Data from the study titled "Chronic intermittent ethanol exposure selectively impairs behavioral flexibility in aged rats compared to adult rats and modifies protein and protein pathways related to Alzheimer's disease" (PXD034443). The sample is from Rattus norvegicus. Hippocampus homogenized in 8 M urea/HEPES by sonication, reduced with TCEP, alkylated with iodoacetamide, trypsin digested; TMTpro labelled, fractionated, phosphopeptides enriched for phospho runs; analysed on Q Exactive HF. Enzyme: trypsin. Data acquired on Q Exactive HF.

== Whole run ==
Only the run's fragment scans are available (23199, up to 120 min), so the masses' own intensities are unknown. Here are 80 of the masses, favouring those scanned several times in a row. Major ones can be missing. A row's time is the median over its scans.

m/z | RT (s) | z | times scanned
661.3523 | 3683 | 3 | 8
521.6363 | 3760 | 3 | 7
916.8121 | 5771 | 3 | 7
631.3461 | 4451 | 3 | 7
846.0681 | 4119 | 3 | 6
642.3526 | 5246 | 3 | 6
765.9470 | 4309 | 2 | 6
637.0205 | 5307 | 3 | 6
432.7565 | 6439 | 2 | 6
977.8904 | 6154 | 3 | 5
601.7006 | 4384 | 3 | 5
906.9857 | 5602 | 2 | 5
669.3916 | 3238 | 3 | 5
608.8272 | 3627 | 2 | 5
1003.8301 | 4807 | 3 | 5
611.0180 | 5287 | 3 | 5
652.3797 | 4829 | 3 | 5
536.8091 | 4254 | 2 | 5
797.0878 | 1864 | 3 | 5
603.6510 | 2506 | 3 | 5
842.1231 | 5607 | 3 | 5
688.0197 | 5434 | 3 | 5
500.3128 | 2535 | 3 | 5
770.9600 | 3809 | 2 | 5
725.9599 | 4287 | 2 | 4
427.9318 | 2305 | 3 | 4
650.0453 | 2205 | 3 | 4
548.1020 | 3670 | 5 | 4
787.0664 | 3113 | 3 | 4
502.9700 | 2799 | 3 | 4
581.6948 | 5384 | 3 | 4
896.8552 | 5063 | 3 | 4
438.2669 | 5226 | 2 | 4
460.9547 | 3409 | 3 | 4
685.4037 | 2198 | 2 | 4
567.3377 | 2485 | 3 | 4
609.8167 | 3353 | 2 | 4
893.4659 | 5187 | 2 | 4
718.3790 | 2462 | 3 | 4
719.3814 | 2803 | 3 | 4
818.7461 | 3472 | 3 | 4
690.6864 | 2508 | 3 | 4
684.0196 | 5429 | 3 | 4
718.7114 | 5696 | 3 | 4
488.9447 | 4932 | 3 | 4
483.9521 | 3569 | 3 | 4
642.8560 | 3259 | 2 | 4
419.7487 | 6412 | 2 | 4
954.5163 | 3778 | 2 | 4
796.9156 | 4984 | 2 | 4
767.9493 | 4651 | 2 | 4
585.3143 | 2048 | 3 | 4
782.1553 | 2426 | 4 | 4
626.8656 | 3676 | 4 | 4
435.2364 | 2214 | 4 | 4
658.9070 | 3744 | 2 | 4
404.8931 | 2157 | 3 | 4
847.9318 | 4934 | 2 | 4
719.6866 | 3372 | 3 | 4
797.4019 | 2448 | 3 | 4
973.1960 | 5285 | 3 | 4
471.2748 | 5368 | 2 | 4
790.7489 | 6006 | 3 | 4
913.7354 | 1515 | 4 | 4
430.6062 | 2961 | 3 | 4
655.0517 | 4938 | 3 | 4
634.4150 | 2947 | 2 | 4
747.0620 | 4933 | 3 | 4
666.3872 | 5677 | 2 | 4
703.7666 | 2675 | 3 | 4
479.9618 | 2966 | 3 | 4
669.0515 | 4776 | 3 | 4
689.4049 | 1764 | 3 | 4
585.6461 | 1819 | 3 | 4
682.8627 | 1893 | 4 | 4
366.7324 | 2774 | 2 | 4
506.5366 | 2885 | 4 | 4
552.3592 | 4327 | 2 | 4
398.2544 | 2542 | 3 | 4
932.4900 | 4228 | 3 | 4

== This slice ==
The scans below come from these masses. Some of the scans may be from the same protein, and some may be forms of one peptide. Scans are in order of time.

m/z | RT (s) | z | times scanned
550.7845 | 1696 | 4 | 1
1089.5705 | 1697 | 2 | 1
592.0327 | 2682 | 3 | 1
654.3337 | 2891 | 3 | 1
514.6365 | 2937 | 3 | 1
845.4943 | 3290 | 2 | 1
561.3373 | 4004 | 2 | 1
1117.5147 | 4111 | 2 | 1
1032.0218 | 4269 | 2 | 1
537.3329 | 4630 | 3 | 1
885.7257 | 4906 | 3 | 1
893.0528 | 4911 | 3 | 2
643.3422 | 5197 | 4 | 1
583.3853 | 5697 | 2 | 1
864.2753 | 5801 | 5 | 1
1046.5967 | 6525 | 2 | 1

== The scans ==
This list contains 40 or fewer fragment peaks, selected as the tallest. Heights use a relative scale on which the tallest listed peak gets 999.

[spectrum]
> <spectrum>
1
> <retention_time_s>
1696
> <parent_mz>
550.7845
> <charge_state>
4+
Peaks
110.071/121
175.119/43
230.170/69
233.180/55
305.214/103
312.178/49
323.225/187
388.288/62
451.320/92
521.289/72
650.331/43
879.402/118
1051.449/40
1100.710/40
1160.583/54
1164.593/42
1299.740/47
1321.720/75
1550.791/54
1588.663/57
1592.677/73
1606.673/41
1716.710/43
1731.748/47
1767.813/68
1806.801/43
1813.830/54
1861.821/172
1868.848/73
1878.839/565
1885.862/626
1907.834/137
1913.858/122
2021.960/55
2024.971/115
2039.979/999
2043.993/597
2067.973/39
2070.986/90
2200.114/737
Proposed peptides:
#1 (tmtpro)-SEEGGDGDEK(tmtpro)DK(tmtpro) + a sodium ion in place of a proton (+21.982 Da) (site open) [about even, 40%]
Fragment matches: intact tag = 305.21, y1 = 451.32, b2 = 521.29, b3 = 650.33, b6 = 879.40, y6 = 1321.72, y9 = 1550.79, parent = 2200.11

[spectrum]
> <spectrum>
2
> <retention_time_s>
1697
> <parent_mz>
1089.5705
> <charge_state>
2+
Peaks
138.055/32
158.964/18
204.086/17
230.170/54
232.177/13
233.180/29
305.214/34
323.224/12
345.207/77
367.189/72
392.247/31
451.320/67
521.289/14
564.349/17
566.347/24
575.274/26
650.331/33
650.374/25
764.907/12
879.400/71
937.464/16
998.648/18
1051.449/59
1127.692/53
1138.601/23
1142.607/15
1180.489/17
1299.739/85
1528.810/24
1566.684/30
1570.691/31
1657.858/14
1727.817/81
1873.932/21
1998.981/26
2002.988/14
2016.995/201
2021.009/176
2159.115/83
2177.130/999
Proposed peptides:
#1 (tmtpro)-SEEGGDGDEK(tmtpro)DK(tmtpro) [almost certain, 99%]
Fragment matches: intact tag = 305.21, b1 = 392.25, y1 = 451.32, b2 = 521.29, y2 = 566.35, b3 = 650.33, y6++ = 650.37, y9++ = 764.91, b6 = 879.40, y3 = 998.65, b8 = 1051.45, y4 = 1127.69, b9 = 1180.49, y6 = 1299.74, y9 = 1528.81, y10 = 1657.86, b11 = 1727.82

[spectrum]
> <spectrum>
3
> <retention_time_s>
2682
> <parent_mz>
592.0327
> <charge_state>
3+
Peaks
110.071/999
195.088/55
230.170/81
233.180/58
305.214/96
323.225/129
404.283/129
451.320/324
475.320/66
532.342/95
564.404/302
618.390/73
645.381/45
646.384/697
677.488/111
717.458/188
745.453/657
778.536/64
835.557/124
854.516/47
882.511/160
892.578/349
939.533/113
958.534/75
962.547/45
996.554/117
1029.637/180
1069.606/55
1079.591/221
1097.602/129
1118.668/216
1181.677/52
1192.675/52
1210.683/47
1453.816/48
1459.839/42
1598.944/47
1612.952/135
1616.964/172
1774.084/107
Proposed peptides:
#1 (tmtpro)-VAGNVHGGTILK(tmtpro) [almost certain, 99%]
Fragment matches: imm H = 110.07, internal HG = 195.09, intact tag = 305.21, b1 = 404.28, y1 = 451.32, b2 = 475.32, b3 = 532.34, y2 = 564.40, a4 = 618.39, b4 = 646.38, y3 = 677.49, a5 = 717.46, b5 = 745.45, y4 = 778.54, y5 = 835.56, a6 = 854.52, b6 = 882.51, y6 = 892.58, b7 = 939.53, b8 = 996.55, y7 = 1029.64, a9 = 1069.61, b9-H2O = 1079.59, b9 = 1097.60, b10-H2O = 1192.68, b10 = 1210.68, parent = 1774.08

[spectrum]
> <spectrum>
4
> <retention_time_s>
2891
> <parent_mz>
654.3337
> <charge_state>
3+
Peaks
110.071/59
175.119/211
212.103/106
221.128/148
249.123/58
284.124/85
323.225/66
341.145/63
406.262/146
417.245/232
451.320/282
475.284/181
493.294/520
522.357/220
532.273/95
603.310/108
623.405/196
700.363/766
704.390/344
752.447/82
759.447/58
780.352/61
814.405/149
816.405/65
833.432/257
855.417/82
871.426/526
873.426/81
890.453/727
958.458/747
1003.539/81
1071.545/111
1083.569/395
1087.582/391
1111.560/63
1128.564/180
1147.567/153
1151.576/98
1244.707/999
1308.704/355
Proposed peptides:
#1 (tmtpro)-TSPNEGLSGNPADLER [almost certain, 99%]
Fragment matches: y1 = 175.12, internal PN = 212.10, internal PAD = 284.12, internal PNE = 341.15, b1 = 406.26, y3 = 417.25, b2-H2O = 475.28, b2 = 493.29, y4 = 532.27, y5 = 603.31, y6 = 700.36, b4 = 704.39, y7 = 814.41, b5-NH3 = 816.41, b5 = 833.43, y8 = 871.43, b6-NH3 = 873.43, b6 = 890.45, y9 = 958.46, b7 = 1003.54, y10 = 1071.55, y11 = 1128.56

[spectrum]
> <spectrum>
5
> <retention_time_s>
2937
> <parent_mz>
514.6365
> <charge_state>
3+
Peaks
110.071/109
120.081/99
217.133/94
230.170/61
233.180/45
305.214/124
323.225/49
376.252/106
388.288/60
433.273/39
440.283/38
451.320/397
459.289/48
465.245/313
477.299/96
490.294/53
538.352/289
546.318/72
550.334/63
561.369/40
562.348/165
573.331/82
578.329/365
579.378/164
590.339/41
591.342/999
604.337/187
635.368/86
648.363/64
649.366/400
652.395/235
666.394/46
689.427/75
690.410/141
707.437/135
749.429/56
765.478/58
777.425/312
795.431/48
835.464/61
Proposed peptides:
#1 (tmtpro)-ATNPFQQK(tmtpro) [almost certain, 99%]
Fragment matches: imm F = 120.08, intact tag = 305.21, b1 = 376.25, y1 = 451.32, b2-H2O = 459.29, b2 = 477.30, y2-H2O = 561.37, y2-NH3 = 562.35, b3-H2O = 573.33, y2 = 579.38, b3 = 591.34, y3-H2O = 689.43, y3-NH3 = 690.41, y3 = 707.44, b5 = 835.46

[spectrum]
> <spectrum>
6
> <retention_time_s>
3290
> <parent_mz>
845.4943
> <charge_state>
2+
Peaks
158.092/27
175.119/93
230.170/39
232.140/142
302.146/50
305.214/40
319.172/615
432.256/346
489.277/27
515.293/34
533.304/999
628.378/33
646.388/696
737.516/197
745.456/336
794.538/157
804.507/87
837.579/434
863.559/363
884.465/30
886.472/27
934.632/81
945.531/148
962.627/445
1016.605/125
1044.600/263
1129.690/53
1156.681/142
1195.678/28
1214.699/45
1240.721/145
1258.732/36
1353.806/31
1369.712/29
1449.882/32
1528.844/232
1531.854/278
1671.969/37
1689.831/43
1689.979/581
Proposed peptides:
#1 (tmtpro)-K(tmtpro)GC(triox)VITISGR [highly likely, 90%]
Fragment matches: y1-NH3 = 158.09, y1 = 175.12, y2 = 232.14, y3-NH3 = 302.15, intact tag = 305.21, y3 = 319.17, y4 = 432.26, y5-H2O = 515.29, y5 = 533.30, y6-H2O = 628.38, y6 = 646.39, b1 = 737.52, y7 = 745.46, b2 = 794.54, b3 = 945.53, a4 = 1016.61, b4 = 1044.60, b6-H2O = 1240.72, b6 = 1258.73, b7-H2O = 1353.81, parent = 1689.98

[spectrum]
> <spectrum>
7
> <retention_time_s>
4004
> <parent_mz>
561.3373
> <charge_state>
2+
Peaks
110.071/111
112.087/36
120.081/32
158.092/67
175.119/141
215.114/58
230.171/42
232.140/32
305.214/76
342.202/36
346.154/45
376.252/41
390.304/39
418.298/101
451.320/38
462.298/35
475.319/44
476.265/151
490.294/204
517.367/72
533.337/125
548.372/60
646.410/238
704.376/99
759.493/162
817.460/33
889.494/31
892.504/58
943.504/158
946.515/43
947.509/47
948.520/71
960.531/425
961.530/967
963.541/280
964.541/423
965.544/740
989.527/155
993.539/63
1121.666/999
Proposed peptides:
#1 (tmtpro)-IVELMGR [almost certain, 99%]
Fragment matches: imm R-NH3 = 112.09, y1-NH3 = 158.09, y1 = 175.12, y2-NH3 = 215.11, y2 = 232.14, intact tag = 305.21, y3-NH3 = 346.15, a1 = 390.30, b1 = 418.30, y4 = 476.27, b2 = 517.37, b3 = 646.41, y6 = 704.38, b4 = 759.49, parent = 1121.67

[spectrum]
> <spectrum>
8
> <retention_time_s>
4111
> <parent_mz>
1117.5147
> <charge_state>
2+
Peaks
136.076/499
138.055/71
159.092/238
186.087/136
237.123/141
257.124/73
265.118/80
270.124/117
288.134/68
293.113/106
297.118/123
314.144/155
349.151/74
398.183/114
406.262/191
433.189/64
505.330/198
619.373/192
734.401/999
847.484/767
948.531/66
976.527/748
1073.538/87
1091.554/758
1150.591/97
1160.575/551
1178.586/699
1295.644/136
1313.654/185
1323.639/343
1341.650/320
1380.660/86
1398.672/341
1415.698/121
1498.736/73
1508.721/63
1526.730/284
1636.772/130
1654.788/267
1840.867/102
Proposed peptides:
#1 (ac)-SYFPSNFM(ox)EPSAPIFQGTR [less likely, 30%]
Fragment matches: imm Y = 136.08, a2 = 265.12, b2 = 293.11, y9 = 976.53

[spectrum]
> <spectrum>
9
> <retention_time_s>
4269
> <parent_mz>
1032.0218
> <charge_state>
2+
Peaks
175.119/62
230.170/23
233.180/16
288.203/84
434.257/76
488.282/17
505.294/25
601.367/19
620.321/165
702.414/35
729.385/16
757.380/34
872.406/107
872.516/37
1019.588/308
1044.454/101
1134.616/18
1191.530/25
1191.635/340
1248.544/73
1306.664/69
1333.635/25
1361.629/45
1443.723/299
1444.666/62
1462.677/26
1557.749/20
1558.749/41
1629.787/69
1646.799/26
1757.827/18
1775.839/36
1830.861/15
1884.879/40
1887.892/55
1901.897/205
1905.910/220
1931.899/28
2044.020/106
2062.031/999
Proposed peptides:
#1 (tmtpro)-EAN(deam)HDGDFGITLAELR [almost certain, 99%]
Fragment matches: y1 = 175.12, y2 = 288.20, b1 = 434.26, y4 = 488.28, b2 = 505.29, y5 = 601.37, b3 = 620.32, y6 = 702.41, a4 = 729.39, b4 = 757.38, b5 = 872.41, y8 = 872.52, y9 = 1019.59, b7 = 1044.45, y10 = 1134.62, b8 = 1191.53, y11 = 1191.64, b9 = 1248.54, y12 = 1306.66, a10 = 1333.64, b10 = 1361.63, y13 = 1443.72, b11-H2O = 1444.67, b11 = 1462.68, b12-H2O = 1557.75, y14 = 1558.75, y15 = 1629.79, b13 = 1646.80, b14-H2O = 1757.83, b14 = 1775.84

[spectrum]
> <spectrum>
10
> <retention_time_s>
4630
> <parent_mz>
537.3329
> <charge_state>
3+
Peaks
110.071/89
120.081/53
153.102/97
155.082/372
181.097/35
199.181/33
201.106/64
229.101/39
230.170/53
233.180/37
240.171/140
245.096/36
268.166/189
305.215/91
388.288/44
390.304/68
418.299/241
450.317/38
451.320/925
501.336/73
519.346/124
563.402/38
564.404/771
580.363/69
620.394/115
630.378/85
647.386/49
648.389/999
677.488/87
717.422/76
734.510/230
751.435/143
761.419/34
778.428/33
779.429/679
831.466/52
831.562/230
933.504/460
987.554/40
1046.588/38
Proposed peptides:
#1 (tmtpro)-ITEMPGIIK(tmtpro) [almost certain, 99%]
Fragment matches: internal PG = 155.08, internal MP-CO = 201.11, internal MP = 229.10, internal PGI = 268.17, intact tag = 305.22, a1 = 390.30, b1 = 418.30, y1 = 451.32, b2-H2O = 501.34, b2 = 519.35, y2 = 564.40, a3 = 620.39, b3-H2O = 630.38, b3 = 648.39, y3 = 677.49, y4 = 734.51, a4 = 751.44, b4-H2O = 761.42, b4 = 779.43, y5 = 831.56, b6 = 933.50, b7 = 1046.59

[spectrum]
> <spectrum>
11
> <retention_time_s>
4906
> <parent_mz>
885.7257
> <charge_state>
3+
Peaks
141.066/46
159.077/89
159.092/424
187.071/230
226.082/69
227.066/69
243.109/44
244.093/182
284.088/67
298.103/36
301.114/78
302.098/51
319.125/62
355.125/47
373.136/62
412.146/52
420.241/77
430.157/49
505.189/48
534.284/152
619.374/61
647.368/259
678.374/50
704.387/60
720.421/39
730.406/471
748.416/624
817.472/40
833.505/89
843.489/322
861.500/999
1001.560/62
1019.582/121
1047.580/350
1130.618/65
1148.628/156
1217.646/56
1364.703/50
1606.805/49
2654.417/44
Proposed peptides:
#1 (tmtpro)-DNLTLWTSENQGDEGDAGEGEN [almost certain, 99%]
Fragment matches: internal EG-CO = 159.08, imm W = 159.09, internal EG = 187.07, internal NQ = 243.11, y2-H2O = 244.09, y3-H2O = 301.11, y3-NH3 = 302.10, y3 = 319.13, internal EGDA = 373.14, b1 = 420.24, y4-H2O = 430.16, y5 = 505.19, b2 = 534.28, a3 = 619.37, b3 = 647.37, a4 = 720.42, b4-H2O = 730.41, b4 = 748.42, a5 = 833.51, b5-H2O = 843.49, b5 = 861.50, a6 = 1019.58, b6 = 1047.58, b7-H2O = 1130.62, b7 = 1148.63, b8-H2O = 1217.65, b9 = 1364.70, b11 = 1606.81

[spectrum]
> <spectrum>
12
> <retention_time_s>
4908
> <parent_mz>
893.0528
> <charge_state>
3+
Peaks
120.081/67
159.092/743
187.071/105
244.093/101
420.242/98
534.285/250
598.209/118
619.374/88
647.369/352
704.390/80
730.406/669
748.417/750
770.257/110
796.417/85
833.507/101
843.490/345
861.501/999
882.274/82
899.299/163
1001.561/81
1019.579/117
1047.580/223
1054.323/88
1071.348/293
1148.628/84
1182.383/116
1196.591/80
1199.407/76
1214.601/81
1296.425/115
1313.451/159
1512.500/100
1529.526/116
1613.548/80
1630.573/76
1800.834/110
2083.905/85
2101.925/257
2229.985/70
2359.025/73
Relative to scan 11, the neutral mass is about 21.98 Da heavier. Recurring here: that scan's b1, b2, b3, b4, b5, b6 and b7.
Proposed peptides:
#1 (tmtpro)-DNLTLWTSENQGDEGDAGEGEN with a sodium ion in place of a proton (+21.982 Da) (unlocalised) [highly likely, 90%]
Fragment matches: imm W = 159.09, internal EG = 187.07, y2-H2O = 244.09, b1 = 420.24, b2 = 534.29, a3 = 619.37, b3 = 647.37, b4-H2O = 730.41, b4 = 748.42, y8 = 770.26, a5 = 833.51, b5-H2O = 843.49, b5 = 861.50, y9-NH3 = 882.27, y9 = 899.30, a6 = 1019.58, b6 = 1047.58, y11-NH3 = 1054.32, y11 = 1071.35, b7 = 1148.63, y12-NH3 = 1182.38, y12 = 1199.41, y13-NH3 = 1296.43, y13 = 1313.45, y15-NH3 = 1512.50, y15 = 1529.53, y16-NH3 = 1613.55, y16 = 1630.57, b16-H2O = 2083.91, b16 = 2101.93, b18 = 2229.99, b19 = 2359.03

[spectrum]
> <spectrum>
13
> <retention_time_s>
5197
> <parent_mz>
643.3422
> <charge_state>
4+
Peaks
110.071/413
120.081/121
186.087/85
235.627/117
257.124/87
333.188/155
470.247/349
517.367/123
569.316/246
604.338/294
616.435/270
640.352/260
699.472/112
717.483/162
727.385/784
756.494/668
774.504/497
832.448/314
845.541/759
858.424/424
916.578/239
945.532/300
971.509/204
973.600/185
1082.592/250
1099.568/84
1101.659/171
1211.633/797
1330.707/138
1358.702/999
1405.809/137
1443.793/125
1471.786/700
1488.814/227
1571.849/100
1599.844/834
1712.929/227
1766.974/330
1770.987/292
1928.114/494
Proposed peptides:
#1 (tmtpro)-NGQVELHEFLQLMSAVHTGR [almost certain, 99%]
Fragment matches: imm H = 110.07, imm F = 120.08, internal GQ = 186.09, y4++ = 235.63, y3 = 333.19, y4 = 470.25, y5 = 569.32, b3 = 604.34, y6 = 640.35, y7 = 727.39, b5 = 832.45, y8 = 858.42, b6 = 945.53, y9 = 971.51, b7 = 1082.59, y10 = 1099.57, b8 = 1211.63, a9 = 1330.71, b9 = 1358.70, a10 = 1443.79, b10 = 1471.79, a11 = 1571.85, b11 = 1599.84, b12 = 1712.93

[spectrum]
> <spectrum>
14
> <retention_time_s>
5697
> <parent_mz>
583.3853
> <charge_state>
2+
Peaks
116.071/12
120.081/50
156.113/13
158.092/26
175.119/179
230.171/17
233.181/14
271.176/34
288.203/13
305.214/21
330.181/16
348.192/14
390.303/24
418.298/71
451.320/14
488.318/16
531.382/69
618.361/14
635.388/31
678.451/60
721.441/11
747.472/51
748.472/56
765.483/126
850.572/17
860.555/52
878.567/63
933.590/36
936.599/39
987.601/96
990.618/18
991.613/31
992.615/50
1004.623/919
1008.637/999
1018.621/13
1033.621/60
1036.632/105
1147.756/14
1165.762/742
Proposed peptides:
#1 (tmtpro)-LIFSLLR [highly likely, 90%]
#2 (tmtpro)-ILFSLLR [less likely, 5%]
Fragment matches under the best match: imm F = 120.08, y1-NH3 = 158.09, y1 = 175.12, y2-NH3 = 271.18, y2 = 288.20, intact tag = 305.21, internal IFS-H2O = 330.18, internal IFS = 348.19, a1 = 390.30, b1 = 418.30, y4 = 488.32, b2 = 531.38, y5-NH3 = 618.36, y5 = 635.39, b3 = 678.45, b4-H2O = 747.47, y6 = 748.47, b4 = 765.48, a5 = 850.57, b5-H2O = 860.56, b5 = 878.57, parent = 1165.76

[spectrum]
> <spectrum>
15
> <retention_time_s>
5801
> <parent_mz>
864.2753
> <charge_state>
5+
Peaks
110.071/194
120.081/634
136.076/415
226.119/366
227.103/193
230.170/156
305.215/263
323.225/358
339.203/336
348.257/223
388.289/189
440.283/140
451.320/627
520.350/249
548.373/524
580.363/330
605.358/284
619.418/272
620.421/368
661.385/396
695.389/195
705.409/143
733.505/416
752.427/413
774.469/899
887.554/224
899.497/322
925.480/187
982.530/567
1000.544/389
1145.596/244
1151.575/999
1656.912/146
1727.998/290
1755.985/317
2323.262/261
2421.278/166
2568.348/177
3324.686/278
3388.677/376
Proposed peptides:
#1 (tmtpro)-AASAFFTYVSLNQEGK(tmtpro)PLPVPQLVPETEDEK(tmtpro) [highly likely, 90%]
Fragment matches: imm F = 120.08, imm Y = 136.08, internal PQ = 226.12, internal PE = 227.10, intact tag = 305.22, internal PQL = 339.20, a1 = 348.26, y1 = 451.32, y2 = 580.36, b4 = 605.36, y3 = 695.39, b5 = 752.43, b6 = 899.50, y5 = 925.48, b7-H2O = 982.53, b7 = 1000.54, b8-H2O = 1145.60, y7 = 1151.58, b16 = 2323.26

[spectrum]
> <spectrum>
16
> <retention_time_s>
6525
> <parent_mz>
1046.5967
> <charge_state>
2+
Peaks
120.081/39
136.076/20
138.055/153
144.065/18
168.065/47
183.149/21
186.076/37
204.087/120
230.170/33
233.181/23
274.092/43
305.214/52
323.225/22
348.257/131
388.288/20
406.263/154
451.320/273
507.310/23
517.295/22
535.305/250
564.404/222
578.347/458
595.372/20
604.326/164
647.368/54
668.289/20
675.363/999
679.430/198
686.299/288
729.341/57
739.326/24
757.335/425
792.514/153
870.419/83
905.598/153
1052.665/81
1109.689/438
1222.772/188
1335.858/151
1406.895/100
Proposed peptides:
#1 (tmtpro)-TEC(triox)ALLGFILDLK(tmtpro) [about even, 45%]
#2 (tmtpro)-TEC(triox)ALLGFLLDLK(tmtpro) [about even, 45%]
Fragment matches under the best match: imm F = 120.08, intact tag = 305.21, b1 = 406.26, y1 = 451.32, a2 = 507.31, b2-H2O = 517.30, b2 = 535.31, y2 = 564.40, b3-H2O = 668.29, y3 = 679.43, b3 = 686.30, a4 = 729.34, b4-H2O = 739.33, b4 = 757.34, y4 = 792.51, b5 = 870.42, y5 = 905.60, y6 = 1052.67, y7 = 1109.69, y8 = 1222.77, y9 = 1335.86, y10 = 1406.90

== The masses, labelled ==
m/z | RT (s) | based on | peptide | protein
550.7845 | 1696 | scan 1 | (tmtpro)-SEEGGDGDEK(tmtpro)DK(tmtpro) with a sodium ion in place of a proton (+21.982 Da) (unlocalised) (only a guess) | Atp2b1, if the peptide is right
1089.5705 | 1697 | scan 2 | (tmtpro)-SEEGGDGDEK(tmtpro)DK(tmtpro) | Atp2b1
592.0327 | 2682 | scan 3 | (tmtpro)-VAGNVHGGTILK(tmtpro) | Acot7
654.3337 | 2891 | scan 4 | (tmtpro)-TSPNEGLSGNPADLER | Atp2b1
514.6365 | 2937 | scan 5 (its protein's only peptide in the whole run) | (tmtpro)-ATNPFQQK(tmtpro) | Ttyh3 (rests on one peptide)
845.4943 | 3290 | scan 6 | (tmtpro)-K(tmtpro)GC(triox)VITISGR | Acot7
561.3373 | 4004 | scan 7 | (tmtpro)-IVELMGR | Gpd2
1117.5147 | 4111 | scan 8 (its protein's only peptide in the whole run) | (ac)-SYFPSNFM(ox)EPSAPIFQGTR (only a guess) | Cidea, if the peptide is right (rests on one peptide)
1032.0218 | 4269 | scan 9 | (tmtpro)-EAN(deam)HDGDFGITLAELR | Atp2b1
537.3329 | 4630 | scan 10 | (tmtpro)-ITEMPGIIK(tmtpro) | Dnajc13
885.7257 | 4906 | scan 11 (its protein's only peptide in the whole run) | (tmtpro)-DNLTLWTSENQGDEGDAGEGEN | Ywhab (rests on one peptide)
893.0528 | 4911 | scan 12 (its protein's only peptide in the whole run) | (tmtpro)-DNLTLWTSENQGDEGDAGEGEN with a sodium ion in place of a proton (+21.982 Da) (unlocalised) | Ywhab (rests on one peptide)
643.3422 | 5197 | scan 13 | (tmtpro)-NGQVELHEFLQLMSAVHTGR | Gpd2
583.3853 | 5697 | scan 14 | (tmtpro)-LIFSLLR | Dnajc13
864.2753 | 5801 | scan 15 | (tmtpro)-AASAFFTYVSLNQEGK(tmtpro)PLPVPQLVPETEDEK(tmtpro) | Acot7
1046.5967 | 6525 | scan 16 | (tmtpro)-TEC(triox)ALLGFILDLK(tmtpro) (I or L uncertain) | Atp2b1 (or a close relative)

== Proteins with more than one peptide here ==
- Scans 2, 4, 9 and 16: 4 peptides of Plasma membrane calcium-transporting ATPase 1 (Atp2b1, P11505). These scans cover residues 20-35, 65-80, 338-349 and 545-557 of its 1220 residues. 1 of the peptides could also come from a close relative. Scan 1 may belong here too.
- Scans 3, 6 and 15: 3 peptides of Cytosolic acyl coenzyme A thioester hydrolase (Acot7, Q64559). These scans cover residues 68-79, 287-296 and 326-356 of its 381 residues.
- Scans 7 and 13: 2 peptides of Glycerol-3-phosphate dehydrogenase, mitochondrial (Gpd2, P35571). These scans cover residues 573-579 and 676-695 of its 727 residues.
- Scans 10 and 14: 2 peptides of DnaJ heat shock protein family (Hsp40) member C13 (Dnajc13, A0A8I6AFJ7). These scans cover residues 1502-1510 and 1784-1790 of its 2251 residues.